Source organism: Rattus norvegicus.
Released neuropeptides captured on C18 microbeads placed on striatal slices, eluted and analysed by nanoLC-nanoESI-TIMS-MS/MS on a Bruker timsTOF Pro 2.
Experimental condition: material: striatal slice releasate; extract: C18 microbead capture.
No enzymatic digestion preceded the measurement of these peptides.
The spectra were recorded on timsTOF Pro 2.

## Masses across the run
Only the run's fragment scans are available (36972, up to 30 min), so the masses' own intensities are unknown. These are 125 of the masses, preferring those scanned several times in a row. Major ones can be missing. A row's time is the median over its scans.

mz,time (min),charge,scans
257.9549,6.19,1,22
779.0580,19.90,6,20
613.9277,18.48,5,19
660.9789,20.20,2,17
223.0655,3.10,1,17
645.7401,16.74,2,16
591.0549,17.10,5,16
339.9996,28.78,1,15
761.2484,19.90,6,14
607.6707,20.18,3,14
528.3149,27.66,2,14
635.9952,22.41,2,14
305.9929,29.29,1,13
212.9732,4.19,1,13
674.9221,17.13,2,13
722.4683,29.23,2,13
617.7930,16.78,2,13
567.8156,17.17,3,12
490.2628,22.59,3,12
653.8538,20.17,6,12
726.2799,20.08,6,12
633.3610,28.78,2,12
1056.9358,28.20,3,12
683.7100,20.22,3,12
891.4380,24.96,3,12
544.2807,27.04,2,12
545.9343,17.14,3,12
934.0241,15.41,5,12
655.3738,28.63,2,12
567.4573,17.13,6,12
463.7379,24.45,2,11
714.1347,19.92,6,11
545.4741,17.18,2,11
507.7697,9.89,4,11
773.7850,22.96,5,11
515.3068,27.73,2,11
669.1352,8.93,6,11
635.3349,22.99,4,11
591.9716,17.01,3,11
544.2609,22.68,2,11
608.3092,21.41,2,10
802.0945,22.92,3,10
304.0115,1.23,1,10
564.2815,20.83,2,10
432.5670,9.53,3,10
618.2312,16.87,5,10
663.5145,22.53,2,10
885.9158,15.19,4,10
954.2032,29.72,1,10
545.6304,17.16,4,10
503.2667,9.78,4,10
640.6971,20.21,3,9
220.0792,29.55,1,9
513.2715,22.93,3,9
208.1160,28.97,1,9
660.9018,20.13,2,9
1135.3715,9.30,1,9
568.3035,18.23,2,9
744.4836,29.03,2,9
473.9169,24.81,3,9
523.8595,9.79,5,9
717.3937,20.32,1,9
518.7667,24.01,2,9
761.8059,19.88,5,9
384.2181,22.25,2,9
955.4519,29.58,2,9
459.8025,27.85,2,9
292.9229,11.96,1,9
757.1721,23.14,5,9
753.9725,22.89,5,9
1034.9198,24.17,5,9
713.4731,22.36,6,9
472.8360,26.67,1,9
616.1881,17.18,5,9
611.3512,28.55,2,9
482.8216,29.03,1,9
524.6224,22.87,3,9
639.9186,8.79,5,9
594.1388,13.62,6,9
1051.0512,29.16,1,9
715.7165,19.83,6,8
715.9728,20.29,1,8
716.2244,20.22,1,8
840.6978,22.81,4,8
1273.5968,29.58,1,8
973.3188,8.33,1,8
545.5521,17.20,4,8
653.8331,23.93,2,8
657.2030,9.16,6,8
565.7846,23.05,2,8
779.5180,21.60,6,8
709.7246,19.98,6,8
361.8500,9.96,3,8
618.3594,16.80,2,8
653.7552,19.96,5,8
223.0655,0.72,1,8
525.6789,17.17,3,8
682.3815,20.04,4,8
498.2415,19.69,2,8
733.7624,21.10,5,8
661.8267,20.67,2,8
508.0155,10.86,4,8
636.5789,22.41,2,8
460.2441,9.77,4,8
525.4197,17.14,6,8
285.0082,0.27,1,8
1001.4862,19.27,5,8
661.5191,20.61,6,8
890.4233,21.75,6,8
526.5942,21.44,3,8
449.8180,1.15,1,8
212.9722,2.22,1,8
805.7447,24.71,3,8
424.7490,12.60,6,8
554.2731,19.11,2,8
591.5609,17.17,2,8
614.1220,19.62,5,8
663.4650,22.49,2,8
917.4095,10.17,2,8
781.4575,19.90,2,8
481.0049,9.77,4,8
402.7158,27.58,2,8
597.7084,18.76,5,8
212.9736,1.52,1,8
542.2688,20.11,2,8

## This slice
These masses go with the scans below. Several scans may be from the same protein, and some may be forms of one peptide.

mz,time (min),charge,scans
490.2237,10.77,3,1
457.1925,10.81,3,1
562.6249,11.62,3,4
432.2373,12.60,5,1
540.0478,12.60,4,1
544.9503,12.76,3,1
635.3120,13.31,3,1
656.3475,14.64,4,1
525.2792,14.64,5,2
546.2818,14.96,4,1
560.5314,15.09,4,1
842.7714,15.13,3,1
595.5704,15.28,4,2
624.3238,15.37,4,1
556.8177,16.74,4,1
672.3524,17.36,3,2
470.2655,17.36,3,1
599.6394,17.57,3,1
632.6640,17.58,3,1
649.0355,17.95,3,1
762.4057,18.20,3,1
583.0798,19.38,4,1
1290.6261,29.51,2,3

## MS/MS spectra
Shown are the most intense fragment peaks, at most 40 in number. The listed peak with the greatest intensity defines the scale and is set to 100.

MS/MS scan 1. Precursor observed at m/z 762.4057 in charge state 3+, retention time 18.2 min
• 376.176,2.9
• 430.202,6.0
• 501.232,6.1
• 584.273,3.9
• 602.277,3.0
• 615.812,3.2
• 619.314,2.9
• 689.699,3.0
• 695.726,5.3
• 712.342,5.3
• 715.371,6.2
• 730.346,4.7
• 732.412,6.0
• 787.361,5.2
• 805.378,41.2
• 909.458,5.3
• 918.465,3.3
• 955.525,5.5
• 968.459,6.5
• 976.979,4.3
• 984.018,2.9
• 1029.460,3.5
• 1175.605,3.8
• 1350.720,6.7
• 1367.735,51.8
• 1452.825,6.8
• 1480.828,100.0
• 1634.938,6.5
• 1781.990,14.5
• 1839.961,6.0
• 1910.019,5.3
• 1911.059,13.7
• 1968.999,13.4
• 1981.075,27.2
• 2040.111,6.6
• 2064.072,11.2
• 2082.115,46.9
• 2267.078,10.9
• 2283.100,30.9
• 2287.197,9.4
Top candidate: GKLPEKLGGSAESLIPGFQATQG
ID confidence: 90%
From: AP2-associated protein kinase 1 (Aak1, P0C1X8)
Identified fragments: y4 = 376.176 | int. PGFQ = 430.202 | b13-NH3(2+) = 619.314 | b15-NH3(2+) = 732.412 | y8-H2O = 787.361 | y8 = 805.378 | y9 = 918.465 | b19(2+) = 955.525 | b14-NH3 = 1350.720 | b14 = 1367.735 | a15 = 1452.825 | b15 = 1480.828 | b17 = 1634.938 | b18 = 1781.990 | b19 = 1910.019 | y20-H2O = 1968.999 | b20 = 1981.075 | b21-H2O = 2064.072 | b21 = 2082.115

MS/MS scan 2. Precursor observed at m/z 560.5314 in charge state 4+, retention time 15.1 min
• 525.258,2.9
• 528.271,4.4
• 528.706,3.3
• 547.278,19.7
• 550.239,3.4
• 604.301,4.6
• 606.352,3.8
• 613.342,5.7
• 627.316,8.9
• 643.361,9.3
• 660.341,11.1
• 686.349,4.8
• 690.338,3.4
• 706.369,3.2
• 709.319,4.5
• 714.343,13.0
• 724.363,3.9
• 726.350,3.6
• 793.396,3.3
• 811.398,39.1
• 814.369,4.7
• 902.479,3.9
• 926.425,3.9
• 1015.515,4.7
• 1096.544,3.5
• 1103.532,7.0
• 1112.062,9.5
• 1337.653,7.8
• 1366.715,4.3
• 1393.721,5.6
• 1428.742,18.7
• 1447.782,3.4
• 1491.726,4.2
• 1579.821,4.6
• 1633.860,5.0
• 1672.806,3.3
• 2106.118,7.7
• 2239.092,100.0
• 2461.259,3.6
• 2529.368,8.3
Top candidate: GRM[+15.9949]SVLKNLQGLDPSHRISD
ID confidence: 90%
From: Cholecystokinin (Cck, P01355)
Identified fragments: b5 = 547.278 | y11-NH3(2+) = 604.301 | y5 = 627.316 | b6 = 660.341 | b13-NH3(2+) = 706.369 | y6 = 714.343 | y13(2+) = 726.350 | y7-H2O = 793.396 | y7 = 811.398 | b8 = 902.479 | y8 = 926.425 | y10 = 1096.544 | y12 = 1337.653 | b13 = 1428.742 | y14 = 1579.821 | b19 = 2106.118

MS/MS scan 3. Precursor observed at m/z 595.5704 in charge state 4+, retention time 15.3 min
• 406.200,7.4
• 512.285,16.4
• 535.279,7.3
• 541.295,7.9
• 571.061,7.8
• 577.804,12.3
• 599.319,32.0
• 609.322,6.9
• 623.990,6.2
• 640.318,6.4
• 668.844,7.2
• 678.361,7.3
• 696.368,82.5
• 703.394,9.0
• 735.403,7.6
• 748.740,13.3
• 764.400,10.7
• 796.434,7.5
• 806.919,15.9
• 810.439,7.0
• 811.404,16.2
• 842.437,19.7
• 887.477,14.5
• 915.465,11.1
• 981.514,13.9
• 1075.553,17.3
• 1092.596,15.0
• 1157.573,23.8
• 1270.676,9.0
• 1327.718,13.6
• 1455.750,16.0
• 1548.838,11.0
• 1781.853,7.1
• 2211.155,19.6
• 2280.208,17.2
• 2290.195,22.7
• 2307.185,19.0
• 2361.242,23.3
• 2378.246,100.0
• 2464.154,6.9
Top candidate: APSGRM[+15.9949]SVLKNLQGLDPSHRIS
ID confidence: 99%
From: Cholecystokinin (Cck, P01355)
Identified fragments: y7(2+) = 406.200 | y4 = 512.285 | y21(4+) = 577.804 | y5 = 599.319 | y12(2+) = 668.844 | y6-H2O = 678.361 | y6 = 696.368 | y7 = 811.404 | b16(2+) = 842.437 | a9 = 887.477 | b9 = 915.465 | y9 = 981.514 | b11 = 1157.573 | b12 = 1270.676 | b14 = 1455.750 | y20 = 2211.155 | y21-H2O = 2290.195

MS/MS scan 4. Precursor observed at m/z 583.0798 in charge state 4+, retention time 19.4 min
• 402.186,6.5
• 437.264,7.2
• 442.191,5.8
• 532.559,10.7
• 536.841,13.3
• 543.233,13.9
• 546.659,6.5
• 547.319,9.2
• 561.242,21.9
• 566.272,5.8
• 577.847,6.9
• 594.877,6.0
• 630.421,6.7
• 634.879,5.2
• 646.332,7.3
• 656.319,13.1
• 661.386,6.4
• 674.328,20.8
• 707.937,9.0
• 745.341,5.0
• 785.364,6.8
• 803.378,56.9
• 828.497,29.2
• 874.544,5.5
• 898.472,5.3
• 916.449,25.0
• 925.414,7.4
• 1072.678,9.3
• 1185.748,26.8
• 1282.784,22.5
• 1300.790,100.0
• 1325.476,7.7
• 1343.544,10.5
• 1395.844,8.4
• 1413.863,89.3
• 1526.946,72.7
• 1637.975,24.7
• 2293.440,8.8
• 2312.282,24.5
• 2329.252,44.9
Top candidate: SDKETIEIIDLAKKDLEKLK
ID confidence: 90%
From: Kinesin-like protein KIF21A (Kif21a, D3ZCG2)
Identified fragments: b7(2+) = 402.186 | y7(2+) = 437.264 | b4-H2O = 442.191 | y9(2+) = 536.841 | b5-H2O = 543.233 | b5 = 561.242 | y5 = 630.421 | a6 = 646.332 | b6-H2O = 656.319 | b6 = 674.328 | b7-H2O = 785.364 | b7 = 803.378 | y14(2+) = 828.497 | b8-H2O = 898.472 | b8 = 916.449 | y9 = 1072.678 | y10 = 1185.748 | y11-H2O = 1282.784 | y11 = 1300.790 | y12-H2O = 1395.844 | y12 = 1413.863 | y13 = 1526.946 | y14-H2O = 1637.975

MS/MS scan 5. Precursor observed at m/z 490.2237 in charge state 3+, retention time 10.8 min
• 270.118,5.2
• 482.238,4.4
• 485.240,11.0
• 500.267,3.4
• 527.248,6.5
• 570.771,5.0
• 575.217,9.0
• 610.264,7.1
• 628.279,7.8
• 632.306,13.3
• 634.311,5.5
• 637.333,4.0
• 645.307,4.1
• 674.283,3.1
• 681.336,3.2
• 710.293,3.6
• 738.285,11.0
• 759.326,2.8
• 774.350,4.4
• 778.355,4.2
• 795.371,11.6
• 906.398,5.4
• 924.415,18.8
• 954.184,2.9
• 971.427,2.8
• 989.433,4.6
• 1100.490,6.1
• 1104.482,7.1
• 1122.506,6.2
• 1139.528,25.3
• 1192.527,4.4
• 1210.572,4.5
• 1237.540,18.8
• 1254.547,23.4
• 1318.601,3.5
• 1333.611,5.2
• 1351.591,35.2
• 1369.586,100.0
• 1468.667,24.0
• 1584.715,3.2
Top candidate: VDDSKEYFSKHN
ID confidence: 99%
From: Peroxiredoxin-2 (Prdx2, P35704)
Identified fragments: y2 = 270.118 | y4 = 485.240 | b5-H2O = 527.248 | y5 = 632.306 | b6 = 674.283 | y6-NH3 = 778.355 | y6 = 795.371 | y7-H2O = 906.398 | y7 = 924.415 | y9-NH3 = 1122.506 | y9 = 1139.528 | y10-NH3 = 1237.540 | y10 = 1254.547 | b11-H2O = 1318.601 | y11-H2O = 1351.591 | y11 = 1369.586 | parent = 1468.667

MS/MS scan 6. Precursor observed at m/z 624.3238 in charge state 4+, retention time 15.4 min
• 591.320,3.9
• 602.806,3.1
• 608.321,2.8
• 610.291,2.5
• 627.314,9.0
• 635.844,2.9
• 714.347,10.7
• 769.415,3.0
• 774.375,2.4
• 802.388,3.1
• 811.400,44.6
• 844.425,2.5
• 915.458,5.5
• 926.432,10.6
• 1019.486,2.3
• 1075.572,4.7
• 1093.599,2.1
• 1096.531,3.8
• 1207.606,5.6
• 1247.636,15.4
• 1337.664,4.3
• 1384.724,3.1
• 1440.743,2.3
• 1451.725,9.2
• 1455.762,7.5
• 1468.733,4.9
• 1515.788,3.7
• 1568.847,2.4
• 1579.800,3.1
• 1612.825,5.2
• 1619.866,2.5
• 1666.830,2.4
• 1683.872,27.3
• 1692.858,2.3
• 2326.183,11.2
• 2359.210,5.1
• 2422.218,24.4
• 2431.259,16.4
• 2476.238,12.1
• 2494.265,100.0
Compared with scan 3, this peptide measures about 115.01 Da heavier. Shared peaks include that scan's b9 and b14. Moved by the same mass: that scan's y4 to 627.314 (y5 here), y5 to 714.347 (y6 here), y6 to 811.400 (y7 here), y7 to 926.432 (y8 here), y9 to 1096.531 (y10 here).
Top candidate: APSGRM[+15.9949]SVLKNLQGLDPSHRISD
ID confidence: 99%
From: Cholecystokinin (Cck, P01355)
Identified fragments: parent-CH4SO(4+) = 608.321 | y5-NH3 = 610.291 | y5 = 627.314 | b12(2+) = 635.844 | y6 = 714.347 | b8 = 802.388 | y7 = 811.400 | b9 = 915.458 | y8 = 926.432 | b11-CH4SO = 1093.599 | y10 = 1096.531 | parent(2+) = 1247.636 | y12 = 1337.664 | y13 = 1451.725 | b14 = 1455.762 | b15 = 1568.847 | y14 = 1579.800 | b16-CH4SO = 1619.866 | b16-NH3 = 1666.830 | b16 = 1683.872 | y15 = 1692.858 | y21 = 2326.183 | y22-CH4SO = 2359.210 | parent = 2494.265

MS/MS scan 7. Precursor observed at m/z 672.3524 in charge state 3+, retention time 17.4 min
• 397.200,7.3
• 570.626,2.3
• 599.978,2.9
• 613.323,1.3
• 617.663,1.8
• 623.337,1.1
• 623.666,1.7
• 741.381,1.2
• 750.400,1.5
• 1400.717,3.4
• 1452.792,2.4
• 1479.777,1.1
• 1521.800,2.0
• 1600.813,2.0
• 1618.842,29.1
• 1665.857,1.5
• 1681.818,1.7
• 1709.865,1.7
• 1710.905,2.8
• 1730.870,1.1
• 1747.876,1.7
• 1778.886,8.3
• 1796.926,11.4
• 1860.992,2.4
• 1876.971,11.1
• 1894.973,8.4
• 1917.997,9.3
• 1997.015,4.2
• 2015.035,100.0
Top candidate: PGLEPPVAQRLPSHTESVT
ID confidence: 90%
From: AP2-associated protein kinase 1 (Aak1, P0C1X8)
Identified fragments: b4 = 397.200 | b14 = 1479.777 | y14 = 1521.800 | y15-H2O = 1600.813 | y15 = 1618.842 | b16 = 1709.865 | y16-NH3 = 1730.870 | y16 = 1747.876 | b17-H2O = 1778.886 | b17 = 1796.926 | y17 = 1860.992 | y18 = 1917.997 | parent = 2015.035

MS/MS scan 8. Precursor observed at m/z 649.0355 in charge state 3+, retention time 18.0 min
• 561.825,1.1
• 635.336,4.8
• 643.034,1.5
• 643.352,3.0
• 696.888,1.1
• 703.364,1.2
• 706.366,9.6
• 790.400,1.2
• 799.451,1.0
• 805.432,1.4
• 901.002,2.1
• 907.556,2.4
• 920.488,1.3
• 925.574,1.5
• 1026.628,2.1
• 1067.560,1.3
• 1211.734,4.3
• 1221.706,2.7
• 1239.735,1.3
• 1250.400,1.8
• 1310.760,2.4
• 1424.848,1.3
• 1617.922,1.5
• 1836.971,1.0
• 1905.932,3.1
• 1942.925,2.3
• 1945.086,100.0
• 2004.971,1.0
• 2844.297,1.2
Top candidate: [+42.0106]-ATLLRSKLTNVATSVSNK
ID confidence: 90%
From: Vesicular inhibitory amino acid transporter (Slc32a1, O35458)
Identified fragments: b10-H2O(2+) = 561.825 | y6 = 635.336 | parent-H2O(3+) = 643.034 | parent-NH3(3+) = 643.352 | y7 = 706.366 | b15(2+) = 799.451 | y8 = 805.432 | b8-H2O = 907.556 | b8 = 925.574 | b9 = 1026.628 | a11 = 1211.734 | b11-H2O = 1221.706 | b11 = 1239.735 | b12 = 1310.760 | y15 = 1617.922 | parent = 1945.086

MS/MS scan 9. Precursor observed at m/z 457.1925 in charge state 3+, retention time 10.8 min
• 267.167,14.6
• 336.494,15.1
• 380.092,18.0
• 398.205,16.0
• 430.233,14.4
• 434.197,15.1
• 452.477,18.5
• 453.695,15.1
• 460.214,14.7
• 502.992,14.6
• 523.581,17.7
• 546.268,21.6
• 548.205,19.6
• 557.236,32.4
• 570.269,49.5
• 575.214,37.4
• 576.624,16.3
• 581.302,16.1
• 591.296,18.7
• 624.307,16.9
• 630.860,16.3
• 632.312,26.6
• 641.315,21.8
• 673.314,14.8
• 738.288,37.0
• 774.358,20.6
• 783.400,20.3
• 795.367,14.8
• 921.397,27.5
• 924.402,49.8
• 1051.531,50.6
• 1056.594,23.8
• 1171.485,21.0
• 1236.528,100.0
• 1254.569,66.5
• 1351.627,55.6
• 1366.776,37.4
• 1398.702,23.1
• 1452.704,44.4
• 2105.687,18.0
Compared with scan 5, this peptide measures about 99.09 Da lighter. The peaks in common include that scan's y5, y6, y7 and y10.
Top candidate: DDSKEYFSKHN
ID confidence: 90%
From: Peroxiredoxin-2 (Prdx2, P35704)
Identified fragments: y3 = 398.205 | y7-H2O(2+) = 453.695 | b5-H2O = 557.236 | y9(2+) = 570.269 | b5 = 575.214 | y5 = 632.312 | b6 = 738.288 | y6 = 795.367 | y7 = 924.402 | y10-H2O = 1236.528 | y10 = 1254.569

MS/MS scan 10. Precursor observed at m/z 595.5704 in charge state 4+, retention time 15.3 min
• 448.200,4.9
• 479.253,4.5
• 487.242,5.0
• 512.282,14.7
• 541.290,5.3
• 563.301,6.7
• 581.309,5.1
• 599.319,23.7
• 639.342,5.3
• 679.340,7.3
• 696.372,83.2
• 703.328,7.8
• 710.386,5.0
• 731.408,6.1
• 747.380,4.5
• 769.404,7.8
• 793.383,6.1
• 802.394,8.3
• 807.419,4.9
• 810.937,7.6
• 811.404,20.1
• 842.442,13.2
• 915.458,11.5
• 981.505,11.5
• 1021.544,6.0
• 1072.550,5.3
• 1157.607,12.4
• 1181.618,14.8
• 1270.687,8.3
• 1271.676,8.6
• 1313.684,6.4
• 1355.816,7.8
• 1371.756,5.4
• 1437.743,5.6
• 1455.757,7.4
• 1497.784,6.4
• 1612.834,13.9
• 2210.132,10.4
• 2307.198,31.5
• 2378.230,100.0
The same precursor as scan 3 and at about the same time. Recurring here: that scan's b12, b14, b16(2+), y4, y5, y6, y7 and y9.
Top candidate: APSGRM[+15.9949]SVLKNLQGLDPSHRIS
ID confidence: 99%
From: Cholecystokinin (Cck, P01355)
Identified fragments: int. SGRM[+15.9949] = 448.200 | y4 = 512.282 | y5-H2O = 581.309 | y5 = 599.319 | y6-NH3 = 679.340 | y6 = 696.372 | b7 = 703.328 | y7-H2O = 793.383 | b8 = 802.394 | y7 = 811.404 | b16(2+) = 842.442 | b9 = 915.458 | y9 = 981.505 | b20-NH3(2+) = 1072.550 | b11 = 1157.607 | b12 = 1270.687 | b12 13C = 1271.676 | b14-H2O = 1437.743 | b14 = 1455.757

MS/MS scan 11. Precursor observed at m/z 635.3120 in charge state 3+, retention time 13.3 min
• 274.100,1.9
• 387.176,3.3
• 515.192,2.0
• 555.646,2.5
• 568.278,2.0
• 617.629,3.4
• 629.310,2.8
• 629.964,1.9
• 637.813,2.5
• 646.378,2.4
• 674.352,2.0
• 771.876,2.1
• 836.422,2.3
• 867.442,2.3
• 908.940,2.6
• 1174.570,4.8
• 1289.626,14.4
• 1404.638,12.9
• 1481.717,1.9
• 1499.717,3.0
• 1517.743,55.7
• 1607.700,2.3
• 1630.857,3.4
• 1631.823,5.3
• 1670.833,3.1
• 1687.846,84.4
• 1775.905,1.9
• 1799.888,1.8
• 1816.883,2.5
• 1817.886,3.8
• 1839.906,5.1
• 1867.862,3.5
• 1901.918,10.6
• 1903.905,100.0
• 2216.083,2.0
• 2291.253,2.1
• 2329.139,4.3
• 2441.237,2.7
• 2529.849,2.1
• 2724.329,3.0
Top candidate: SEGILDDRNEEKRITE
ID confidence: 99%
From: Ezrin (Ezr, P31977)
Identified fragments: b3 = 274.100 | b4 = 387.176 | parent-H2O(3+) = 629.310 | y5 = 646.378 | b13(2+) = 771.876 | y15(2+) = 908.940 | y10 = 1289.626 | y11 = 1404.638 | y12-H2O = 1499.717 | y12 = 1517.743 | y13 = 1630.857 | y14-NH3 = 1670.833 | y14 = 1687.846 | y15-NH3 = 1799.888 | y15 = 1816.883 | y15 13C = 1817.886 | parent = 1903.905

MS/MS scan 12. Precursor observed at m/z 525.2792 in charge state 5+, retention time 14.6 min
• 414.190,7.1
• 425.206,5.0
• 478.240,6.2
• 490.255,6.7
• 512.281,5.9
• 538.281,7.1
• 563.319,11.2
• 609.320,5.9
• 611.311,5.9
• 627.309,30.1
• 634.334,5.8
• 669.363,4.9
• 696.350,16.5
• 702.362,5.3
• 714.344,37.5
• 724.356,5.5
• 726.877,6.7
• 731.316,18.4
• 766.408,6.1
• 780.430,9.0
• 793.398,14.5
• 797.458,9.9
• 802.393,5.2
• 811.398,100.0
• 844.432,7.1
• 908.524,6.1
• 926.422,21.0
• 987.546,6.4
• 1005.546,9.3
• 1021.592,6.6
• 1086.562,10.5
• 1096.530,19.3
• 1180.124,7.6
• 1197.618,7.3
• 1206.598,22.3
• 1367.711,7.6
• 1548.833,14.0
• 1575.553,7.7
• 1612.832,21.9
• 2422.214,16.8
Relative to scan 6, this peptide measures about 128.09 Da heavier. Shared peaks include scan 6's y5, y6, y7, y8 and y10.
Top candidate: KAPSGRM[+15.9949]SVLKNLQGLDPSHRISD
ID confidence: 90%
From: Cholecystokinin (Cck, P01355)
Identified fragments: int. QGLD = 414.190 | int. PSHR = 478.240 | y4 = 490.255 | y5 = 627.309 | b12-H2O(2+) = 634.334 | y6 = 714.344 | y7-H2O = 793.398 | y7 = 811.398 | y8 = 926.422 | y10 = 1096.530

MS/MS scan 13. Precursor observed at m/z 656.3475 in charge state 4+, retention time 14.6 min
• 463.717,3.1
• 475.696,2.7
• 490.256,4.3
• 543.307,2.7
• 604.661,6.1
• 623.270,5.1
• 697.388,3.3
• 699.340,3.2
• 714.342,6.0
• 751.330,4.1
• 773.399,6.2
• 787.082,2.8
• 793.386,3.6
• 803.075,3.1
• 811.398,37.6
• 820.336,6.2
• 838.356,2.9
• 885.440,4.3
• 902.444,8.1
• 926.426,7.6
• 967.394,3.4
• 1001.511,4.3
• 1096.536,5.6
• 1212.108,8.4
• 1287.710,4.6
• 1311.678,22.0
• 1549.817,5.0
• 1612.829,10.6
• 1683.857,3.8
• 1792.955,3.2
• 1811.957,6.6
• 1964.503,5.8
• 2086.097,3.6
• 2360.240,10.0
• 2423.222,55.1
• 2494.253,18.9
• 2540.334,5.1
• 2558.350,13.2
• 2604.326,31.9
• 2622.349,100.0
The same neutral mass as scan 12, in a different charge state and at about the same time. The peaks in common include that scan's y4, y6, y7, y8 and y10.
Top candidate: KAPSGRM[+15.9949]SVLKNLQGLDPSHRISD
ID confidence: 90%
From: Cholecystokinin (Cck, P01355)
Identified fragments: y8(2+) = 463.717 | y4 = 490.256 | b17(3+) = 604.661 | y6 = 714.342 | y7-H2O = 793.386 | y7 = 811.398 | y8 = 926.426 | y10 = 1096.536 | y22(2+) = 1212.108 | parent(2+) = 1311.678 | b17 = 1811.957 | y22 = 2423.222 | y23 = 2494.253 | parent = 2622.349

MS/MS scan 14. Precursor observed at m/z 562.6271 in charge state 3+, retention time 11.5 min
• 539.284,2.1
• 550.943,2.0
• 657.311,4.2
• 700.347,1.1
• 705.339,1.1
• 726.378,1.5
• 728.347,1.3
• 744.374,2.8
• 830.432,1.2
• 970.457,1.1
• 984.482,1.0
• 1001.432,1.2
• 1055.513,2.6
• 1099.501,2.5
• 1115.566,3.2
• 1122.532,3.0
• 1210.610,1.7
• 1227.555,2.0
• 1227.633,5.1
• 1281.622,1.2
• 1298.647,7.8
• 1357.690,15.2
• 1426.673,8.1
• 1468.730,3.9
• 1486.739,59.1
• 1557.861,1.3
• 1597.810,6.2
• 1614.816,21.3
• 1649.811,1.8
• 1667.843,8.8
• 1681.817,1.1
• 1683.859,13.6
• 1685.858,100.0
Top candidate: AKEELERQAQDQIK
ID confidence: 99%
From: Ezrin (Ezr, P31977)
Identified fragments: b6 = 700.347 | b12-NH3(2+) = 705.339 | y7 = 830.432 | b8 = 984.482 | b9 = 1055.513 | y9 = 1115.566 | y10-H2O = 1210.610 | b11-NH3 = 1281.622 | b11 = 1298.647 | y11 = 1357.690 | b12 = 1426.673 | y12-H2O = 1468.730 | y12 = 1486.739 | y13-NH3 = 1597.810 | y13 = 1614.816 | parent = 1685.858

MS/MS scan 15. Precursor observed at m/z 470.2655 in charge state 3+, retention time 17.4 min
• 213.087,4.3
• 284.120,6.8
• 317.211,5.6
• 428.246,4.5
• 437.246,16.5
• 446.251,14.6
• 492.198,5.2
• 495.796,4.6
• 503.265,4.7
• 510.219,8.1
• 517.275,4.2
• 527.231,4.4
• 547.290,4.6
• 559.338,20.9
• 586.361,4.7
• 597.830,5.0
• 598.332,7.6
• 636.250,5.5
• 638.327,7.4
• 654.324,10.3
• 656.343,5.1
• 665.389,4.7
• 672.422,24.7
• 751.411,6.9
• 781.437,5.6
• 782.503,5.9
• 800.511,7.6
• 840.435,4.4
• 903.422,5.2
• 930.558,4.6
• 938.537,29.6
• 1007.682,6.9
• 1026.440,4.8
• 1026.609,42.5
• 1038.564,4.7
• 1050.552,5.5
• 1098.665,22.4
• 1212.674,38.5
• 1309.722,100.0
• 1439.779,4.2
Top candidate: VPDAPEKLIEGLK
ID confidence: 99%
From: AP2-associated protein kinase 1 (Aak1, P0C1X8)
Identified fragments: int. PD = 213.087 | int. PDA = 284.120 | y3 = 317.211 | y4-H2O = 428.246 | y12(3+) = 437.246 | y4 = 446.251 | int. PDAPE = 510.219 | y5 = 559.338 | y11-H2O(2+) = 597.830 | y11-NH3(2+) = 598.332 | y6 = 672.422 | y7-H2O = 782.503 | y7 = 800.511 | y9 = 1026.609 | y11 = 1212.674 | y12 = 1309.722

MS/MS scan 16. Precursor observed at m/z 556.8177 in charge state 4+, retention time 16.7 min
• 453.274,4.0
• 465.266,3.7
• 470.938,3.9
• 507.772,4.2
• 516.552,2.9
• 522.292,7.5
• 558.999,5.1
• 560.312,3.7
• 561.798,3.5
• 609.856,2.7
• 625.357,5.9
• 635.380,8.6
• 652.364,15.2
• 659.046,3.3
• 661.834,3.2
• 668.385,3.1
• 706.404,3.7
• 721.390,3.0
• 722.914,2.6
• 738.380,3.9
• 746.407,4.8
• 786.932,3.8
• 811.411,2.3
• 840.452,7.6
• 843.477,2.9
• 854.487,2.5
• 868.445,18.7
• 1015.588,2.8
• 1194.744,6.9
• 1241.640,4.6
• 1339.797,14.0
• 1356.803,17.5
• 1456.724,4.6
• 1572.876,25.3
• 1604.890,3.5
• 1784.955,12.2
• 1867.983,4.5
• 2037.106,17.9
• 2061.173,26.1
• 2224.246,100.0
Top candidate: AVLRPDSEPRARLGALLARY
ID confidence: 90%
From: Cholecystokinin (Cck, P01355)
Identified fragments: y4 = 522.292 | y5 = 635.380 | b6 = 652.364 | y6 = 706.404 | b7-H2O = 721.390 | b13-NH3(2+) = 722.914 | y7-NH3 = 746.407 | y14(2+) = 786.932 | a8 = 840.452 | b16-NH3(2+) = 843.477 | b8 = 868.445 | y9-NH3 = 1015.588 | y12-NH3 = 1339.797 | y12 = 1356.803 | y14 = 1572.876 | y16 = 1784.955 | y18-NH3 = 2037.106 | parent = 2224.246

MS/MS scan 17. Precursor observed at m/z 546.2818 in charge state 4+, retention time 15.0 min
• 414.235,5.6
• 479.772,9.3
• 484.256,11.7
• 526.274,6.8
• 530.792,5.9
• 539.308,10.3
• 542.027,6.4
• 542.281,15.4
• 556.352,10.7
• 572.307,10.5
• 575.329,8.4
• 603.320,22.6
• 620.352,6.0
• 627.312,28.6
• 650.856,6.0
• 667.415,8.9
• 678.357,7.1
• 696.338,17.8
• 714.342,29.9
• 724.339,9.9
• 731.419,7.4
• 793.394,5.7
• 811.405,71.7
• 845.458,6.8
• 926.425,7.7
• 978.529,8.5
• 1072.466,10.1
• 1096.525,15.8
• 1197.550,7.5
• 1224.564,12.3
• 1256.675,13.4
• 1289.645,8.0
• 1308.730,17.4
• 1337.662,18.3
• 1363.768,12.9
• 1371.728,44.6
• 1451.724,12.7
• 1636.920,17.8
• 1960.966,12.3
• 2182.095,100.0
Against scan 2, this peptide measures about 57.00 Da lighter. Recurring here: that scan's y5, y6, y7, y8, y10 and y12. Shifted by that mass: that scan's b13 to 1371.728 (b12 here).
Top candidate: RM[+15.9949]SVLKNLQGLDPSHRISD
ID confidence: 99%
From: Cholecystokinin (Cck, P01355)
Identified fragments: b7-H2O(2+) = 414.235 | b8(2+) = 479.772 | parent-NH3(4+) = 542.027 | parent-NH3(4+) 13C = 542.281 | b10(2+) = 572.307 | a5 = 575.329 | b5 = 603.320 | b11-NH3(2+) = 620.352 | y5 = 627.312 | b6-CH4SO = 667.415 | int. PSHRIS = 678.357 | y6-H2O = 696.338 | y6 = 714.342 | b6 = 731.419 | y7-H2O = 793.394 | y7 = 811.405 | b7 = 845.458 | y8 = 926.425 | y10 = 1096.525 | y11 = 1224.564 | b11 = 1256.675 | y12 = 1337.662 | b12 = 1371.728 | y13 = 1451.724 | parent = 2182.095

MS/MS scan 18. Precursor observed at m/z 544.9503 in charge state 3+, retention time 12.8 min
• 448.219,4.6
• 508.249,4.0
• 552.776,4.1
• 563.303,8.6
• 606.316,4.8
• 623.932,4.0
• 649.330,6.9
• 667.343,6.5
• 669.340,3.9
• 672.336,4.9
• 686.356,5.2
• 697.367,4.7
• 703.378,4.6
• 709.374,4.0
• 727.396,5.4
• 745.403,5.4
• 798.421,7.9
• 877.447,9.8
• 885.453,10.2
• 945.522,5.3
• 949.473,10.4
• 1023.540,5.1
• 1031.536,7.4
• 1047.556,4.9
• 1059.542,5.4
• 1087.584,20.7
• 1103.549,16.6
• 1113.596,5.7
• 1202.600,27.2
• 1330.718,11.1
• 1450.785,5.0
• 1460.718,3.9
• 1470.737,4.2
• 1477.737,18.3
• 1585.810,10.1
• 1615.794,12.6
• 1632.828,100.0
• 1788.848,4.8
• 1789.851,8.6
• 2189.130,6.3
Top candidate: SGSAKVAFSAIRSTNH
ID confidence: 90%
From: Cerebellin-1 (Cbln1, P63182)
Identified fragments: y9-NH3(2+) = 508.249 | y6-H2O = 709.374 | y6 = 727.396 | y7 = 798.421 | y8 = 885.453 | y10 = 1103.549 | y11 = 1202.600 | y12 = 1330.718 | b15-NH3 = 1460.718 | y14-H2O = 1470.737 | b15 = 1477.737 | parent = 1632.828

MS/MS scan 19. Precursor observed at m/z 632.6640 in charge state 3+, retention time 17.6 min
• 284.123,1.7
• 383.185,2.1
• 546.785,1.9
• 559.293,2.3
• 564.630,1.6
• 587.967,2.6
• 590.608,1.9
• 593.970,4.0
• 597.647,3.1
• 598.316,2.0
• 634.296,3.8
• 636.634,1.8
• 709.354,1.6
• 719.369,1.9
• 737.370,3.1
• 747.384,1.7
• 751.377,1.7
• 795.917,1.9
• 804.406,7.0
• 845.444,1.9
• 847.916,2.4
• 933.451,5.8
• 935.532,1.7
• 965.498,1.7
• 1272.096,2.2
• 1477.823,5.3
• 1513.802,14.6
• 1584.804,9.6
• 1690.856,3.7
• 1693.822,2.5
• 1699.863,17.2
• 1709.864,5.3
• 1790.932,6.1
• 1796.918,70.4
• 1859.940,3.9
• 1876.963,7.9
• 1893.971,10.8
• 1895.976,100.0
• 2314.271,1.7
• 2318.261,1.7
Relative to scan 15, the neutral mass is about 487.20 Da heavier. Shifted by that mass: scan 15's y3 to 804.406 (y8 here), y4 to 933.451 (y9 here), y9 to 1513.802 (y14 here), y11 to 1699.863 (y16 here), y12 to 1796.918 (y17 here).
Top candidate: VPDAPEKLIEGLKSPDTS
ID confidence: 99%
From: AP2-associated protein kinase 1 (Aak1, P0C1X8)
Identified fragments: int. PDA = 284.123 | b4 = 383.185 | b10(2+) = 546.785 | y6 = 634.296 | b7-H2O = 719.369 | b7 = 737.370 | y7 = 747.384 | y8 = 804.406 | b16(2+) = 845.444 | y9 = 933.451 | b14 = 1477.823 | y14 = 1513.802 | y15 = 1584.804 | y16 = 1699.863 | b17 = 1790.932 | y17 = 1796.918 | parent = 1895.976

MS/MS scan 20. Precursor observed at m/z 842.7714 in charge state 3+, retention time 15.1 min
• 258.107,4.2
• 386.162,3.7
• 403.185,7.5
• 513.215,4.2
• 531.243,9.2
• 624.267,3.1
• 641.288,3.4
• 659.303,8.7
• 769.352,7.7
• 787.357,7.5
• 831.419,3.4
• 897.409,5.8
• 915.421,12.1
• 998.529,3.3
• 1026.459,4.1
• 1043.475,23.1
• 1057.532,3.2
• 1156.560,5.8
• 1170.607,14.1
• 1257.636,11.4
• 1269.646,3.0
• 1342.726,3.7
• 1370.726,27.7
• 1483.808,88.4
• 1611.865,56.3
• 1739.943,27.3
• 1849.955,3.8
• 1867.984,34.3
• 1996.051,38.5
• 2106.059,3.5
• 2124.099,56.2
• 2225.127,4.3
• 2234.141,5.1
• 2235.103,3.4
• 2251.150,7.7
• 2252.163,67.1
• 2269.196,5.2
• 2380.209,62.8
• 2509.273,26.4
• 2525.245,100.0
Top candidate: AARAELSRSDLSLIQQQQQQQQ
ID confidence: 99%
From: Family with sequence similarity 171, member B (Fam171b, D3ZTG3)
Identified fragments: y2-NH3 = 258.107 | y3-NH3 = 386.162 | y3 = 403.185 | y4 = 531.243 | y5 = 659.303 | y6 = 787.357 | y7 = 915.421 | b18(2+) = 998.529 | y8-NH3 = 1026.459 | y8 = 1043.475 | b10 = 1057.532 | y9 = 1156.560 | b11 = 1170.607 | b12 = 1257.636 | y10 = 1269.646 | a13 = 1342.726 | b13 = 1370.726 | b14 = 1483.808 | b15 = 1611.865 | b16 = 1739.943 | b17-H2O = 1849.955 | b17 = 1867.984 | b18 = 1996.051 | b19-H2O = 2106.059 | b19 = 2124.099 | b20-H2O = 2234.141 | b20-NH3 = 2235.103 | b20 = 2252.163 | b21 = 2380.209

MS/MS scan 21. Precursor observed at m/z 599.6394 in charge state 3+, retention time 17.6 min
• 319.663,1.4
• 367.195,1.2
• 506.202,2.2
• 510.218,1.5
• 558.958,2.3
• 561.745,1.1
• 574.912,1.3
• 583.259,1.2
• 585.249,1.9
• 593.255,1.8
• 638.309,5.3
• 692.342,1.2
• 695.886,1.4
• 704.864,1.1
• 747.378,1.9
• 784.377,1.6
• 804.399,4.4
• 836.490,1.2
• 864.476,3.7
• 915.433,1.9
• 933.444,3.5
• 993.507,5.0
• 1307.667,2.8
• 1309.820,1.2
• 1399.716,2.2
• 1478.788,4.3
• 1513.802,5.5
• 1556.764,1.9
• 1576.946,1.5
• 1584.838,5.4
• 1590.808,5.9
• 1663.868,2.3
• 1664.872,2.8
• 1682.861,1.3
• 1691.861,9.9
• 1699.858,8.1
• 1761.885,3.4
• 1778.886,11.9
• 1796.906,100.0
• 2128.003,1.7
Compared with scan 19, this peptide measures about 99.07 Da lighter. Recurring here: scan 19's y7, y8, y9, y14, y15 and y16. Moved by the same mass: that scan's b7 to 638.309 (b6 here), b17 to 1691.861 (b16 here).
Top candidate: PDAPEKLIEGLKSPDTS
ID confidence: 99%
From: AP2-associated protein kinase 1 (Aak1, P0C1X8)
Identified fragments: b6(2+) = 319.663 | b7-H2O(2+) = 367.195 | y5 = 506.202 | b5 = 510.218 | b6 = 638.309 | y7 = 747.378 | y8 = 804.399 | a8 = 836.490 | b8 = 864.476 | y9-H2O = 915.433 | y9 = 933.444 | b9 = 993.507 | y13-NH3 = 1399.716 | y14 = 1513.802 | y15 = 1584.838 | b15 = 1590.808 | a16 = 1663.868 | a16 13C = 1664.872 | y16-NH3 = 1682.861 | b16 = 1691.861 | y16 = 1699.858 | parent = 1796.906

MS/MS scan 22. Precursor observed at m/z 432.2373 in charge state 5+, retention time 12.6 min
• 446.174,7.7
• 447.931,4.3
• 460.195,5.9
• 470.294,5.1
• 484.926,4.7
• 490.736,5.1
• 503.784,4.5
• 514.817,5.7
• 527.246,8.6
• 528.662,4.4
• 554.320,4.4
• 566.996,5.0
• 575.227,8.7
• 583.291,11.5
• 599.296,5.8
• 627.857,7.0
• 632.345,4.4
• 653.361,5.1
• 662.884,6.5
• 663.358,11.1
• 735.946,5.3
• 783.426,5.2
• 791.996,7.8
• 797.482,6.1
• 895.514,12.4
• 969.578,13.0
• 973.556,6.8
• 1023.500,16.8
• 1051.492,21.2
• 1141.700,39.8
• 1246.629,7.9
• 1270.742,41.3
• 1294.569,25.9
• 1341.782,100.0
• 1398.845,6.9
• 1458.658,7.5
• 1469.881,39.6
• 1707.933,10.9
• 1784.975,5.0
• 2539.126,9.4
Top candidate: [+42.0106]-SDKSDLKAELERKKQRLA
ID confidence: 90%
From: Cytoplasmic dynein 1 intermediate chain 1 (Dync1i1, Q63100)
Identified fragments: y11(3+) = 447.931 | b4 = 460.195 | y8(2+) = 514.817 | b5 = 575.227 | y11-NH3(2+) = 662.884 | y13(2+) = 791.996 | y9 = 1141.700 | y10 = 1270.742 | y11 = 1341.782 | y12 = 1469.881 | y15 = 1784.975

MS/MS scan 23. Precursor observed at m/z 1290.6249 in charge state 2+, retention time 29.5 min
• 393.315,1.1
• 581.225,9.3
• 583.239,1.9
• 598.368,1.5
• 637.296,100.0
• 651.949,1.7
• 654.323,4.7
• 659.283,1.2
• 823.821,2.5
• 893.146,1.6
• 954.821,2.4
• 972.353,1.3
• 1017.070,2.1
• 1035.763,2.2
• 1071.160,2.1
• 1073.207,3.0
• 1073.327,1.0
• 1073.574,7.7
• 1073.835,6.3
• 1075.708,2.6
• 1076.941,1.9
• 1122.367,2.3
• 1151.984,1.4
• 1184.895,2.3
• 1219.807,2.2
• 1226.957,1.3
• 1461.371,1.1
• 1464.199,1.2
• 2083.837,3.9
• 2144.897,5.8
Top candidate: FTMKEISIAMM[+15.9949]YTVVTPMLNPF
ID confidence: 15%
Next best: FTMKEISIAM[+15.9949]MYTVVTPMLNPF 15%; FTM[+15.9949]KEISIAMMYTVVTPMLNPF 5%; FTMKEISIAMMYTVVTPM[+15.9949]LNPF 5%
Same sequence; the site is what is uncertain.
From: Olfactory receptor (ENSRNOG00000067327, M0R6W7), if the peptide is right
Identified fragments (first sequence): b5 = 637.296

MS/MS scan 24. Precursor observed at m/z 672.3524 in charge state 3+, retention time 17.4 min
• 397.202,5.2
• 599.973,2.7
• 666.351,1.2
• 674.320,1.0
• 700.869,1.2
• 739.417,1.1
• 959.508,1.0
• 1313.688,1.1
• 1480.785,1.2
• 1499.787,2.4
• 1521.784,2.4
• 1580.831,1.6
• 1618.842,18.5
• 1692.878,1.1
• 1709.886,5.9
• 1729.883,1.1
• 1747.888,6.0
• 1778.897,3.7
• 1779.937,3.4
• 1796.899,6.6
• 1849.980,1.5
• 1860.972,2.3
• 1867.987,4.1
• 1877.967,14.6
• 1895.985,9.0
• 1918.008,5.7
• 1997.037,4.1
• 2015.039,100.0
Same precursor as scan 7 and at about the same time. The peaks in common include scan 7's b4, b16, b17, y14, y15, y16, y17 and y18.
Top candidate: PGLEPPVAQRLPSHTESVT
ID confidence: 99%
From: AP2-associated protein kinase 1 (Aak1, P0C1X8)
Identified fragments: b4 = 397.202 | parent-H2O(3+) = 666.351 | y18(2+) = 959.508 | y14 = 1521.784 | b15 = 1580.831 | y15 = 1618.842 | b16-NH3 = 1692.878 | b16 = 1709.886 | y16-H2O = 1729.883 | y16 = 1747.888 | b17-H2O = 1778.897 | b17-NH3 = 1779.937 | b17 = 1796.899 | y17 = 1860.972 | a18 = 1867.987 | b18-H2O = 1877.967 | b18 = 1895.985 | y18 = 1918.008 | parent = 2015.039

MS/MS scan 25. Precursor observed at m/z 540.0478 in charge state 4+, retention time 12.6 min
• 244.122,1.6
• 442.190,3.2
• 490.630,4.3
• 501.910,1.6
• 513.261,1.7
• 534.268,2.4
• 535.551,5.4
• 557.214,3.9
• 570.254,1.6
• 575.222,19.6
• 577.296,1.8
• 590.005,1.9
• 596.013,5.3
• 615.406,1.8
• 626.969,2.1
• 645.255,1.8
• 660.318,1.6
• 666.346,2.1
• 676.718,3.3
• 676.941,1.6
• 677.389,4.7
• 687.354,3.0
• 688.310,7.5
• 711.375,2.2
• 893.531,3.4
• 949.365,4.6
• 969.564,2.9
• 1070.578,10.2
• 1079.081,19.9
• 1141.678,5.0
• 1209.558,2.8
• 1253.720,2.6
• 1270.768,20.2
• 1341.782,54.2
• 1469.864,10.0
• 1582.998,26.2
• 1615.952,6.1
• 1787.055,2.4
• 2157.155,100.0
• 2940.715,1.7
Same neutral mass as scan 22, at another charge and at about the same time. The peaks in common include scan 22's b5, y9, y10, y11 and y12.
Top candidate: [+42.0106]-SDKSDLKAELERKKQRLA
ID confidence: 90%
From: Cytoplasmic dynein 1 intermediate chain 1 (Dync1i1, Q63100)
Identified fragments: int. DK = 244.122 | b4-H2O = 442.190 | y12(3+) = 490.630 | parent-H2O(4+) = 535.551 | b5-H2O = 557.214 | b5 = 575.222 | y5 = 615.406 | a6 = 660.318 | y17(3+) = 676.718 | b6 = 688.310 | parent(2+) = 1079.081 | y9 = 1141.678 | y10-NH3 = 1253.720 | y10 = 1270.768 | y11 = 1341.782 | y12 = 1469.864 | y13 = 1582.998 | parent = 2157.155

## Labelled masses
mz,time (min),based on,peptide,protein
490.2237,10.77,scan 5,VDDSKEYFSKHN,Prdx2
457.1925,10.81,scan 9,DDSKEYFSKHN,Prdx2
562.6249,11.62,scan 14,AKEELERQAQDQIK,Ezr
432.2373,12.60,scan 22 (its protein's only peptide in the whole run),[+42.0106]-SDKSDLKAELERKKQRLA,Dync1i1 (rests on one peptide)
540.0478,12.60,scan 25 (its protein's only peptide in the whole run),[+42.0106]-SDKSDLKAELERKKQRLA,Dync1i1 (rests on one peptide)
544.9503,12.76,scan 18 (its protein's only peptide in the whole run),SGSAKVAFSAIRSTNH,Cbln1 (rests on one peptide)
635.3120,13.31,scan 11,SEGILDDRNEEKRITE,Ezr
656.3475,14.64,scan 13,KAPSGRM[+15.9949]SVLKNLQGLDPSHRISD,Cck
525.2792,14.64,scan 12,KAPSGRM[+15.9949]SVLKNLQGLDPSHRISD,Cck
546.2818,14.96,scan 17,RM[+15.9949]SVLKNLQGLDPSHRISD,Cck
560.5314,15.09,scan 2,GRM[+15.9949]SVLKNLQGLDPSHRISD,Cck
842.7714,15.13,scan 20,AARAELSRSDLSLIQQQQQQQQ,Fam171b
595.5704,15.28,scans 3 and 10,APSGRM[+15.9949]SVLKNLQGLDPSHRIS,Cck
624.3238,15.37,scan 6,APSGRM[+15.9949]SVLKNLQGLDPSHRISD,Cck
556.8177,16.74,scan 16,AVLRPDSEPRARLGALLARY,Cck
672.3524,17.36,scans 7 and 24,PGLEPPVAQRLPSHTESVT,Aak1
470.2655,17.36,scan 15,VPDAPEKLIEGLK,Aak1
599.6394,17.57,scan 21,PDAPEKLIEGLKSPDTS,Aak1
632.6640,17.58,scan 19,VPDAPEKLIEGLKSPDTS,Aak1
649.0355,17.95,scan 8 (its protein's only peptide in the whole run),[+42.0106]-ATLLRSKLTNVATSVSNK,Slc32a1 (rests on one peptide)
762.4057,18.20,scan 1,GKLPEKLGGSAESLIPGFQATQG,Aak1
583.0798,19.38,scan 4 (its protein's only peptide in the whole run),SDKETIEIIDLAKKDLEKLK,Kif21a (rests on one peptide)
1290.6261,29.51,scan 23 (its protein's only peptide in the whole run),FTMKEISIAMM[+15.9949]YTVVTPMLNPF (only a guess),"Olfactory receptor (M0R6W7), if the peptide is right (rests on one peptide)"

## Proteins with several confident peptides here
- Scans 1, 7, 15, 19, 21 and 24: 5 peptides of AP2-associated protein kinase 1 (Aak1, P0C1X8). These scans cover residues 723-745, 785-802 and 835-853 of its 962 residues.
- Scans 2, 3, 6, 10, 12, 13, 16 and 17: 6 peptides of Cholecystokinin (Cck, P01355). These scans cover residues 46-65 and 71-94 of its 115 residues.
- Scans 5 and 9: 2 peptides of Peroxiredoxin-2 (Prdx2, P35704). These scans cover residues 187-198 of its 198 residues.
- Scans 11 and 14: 2 peptides of Ezrin (Ezr, P31977). These scans cover residues 399-412 and 505-520 of its 586 residues.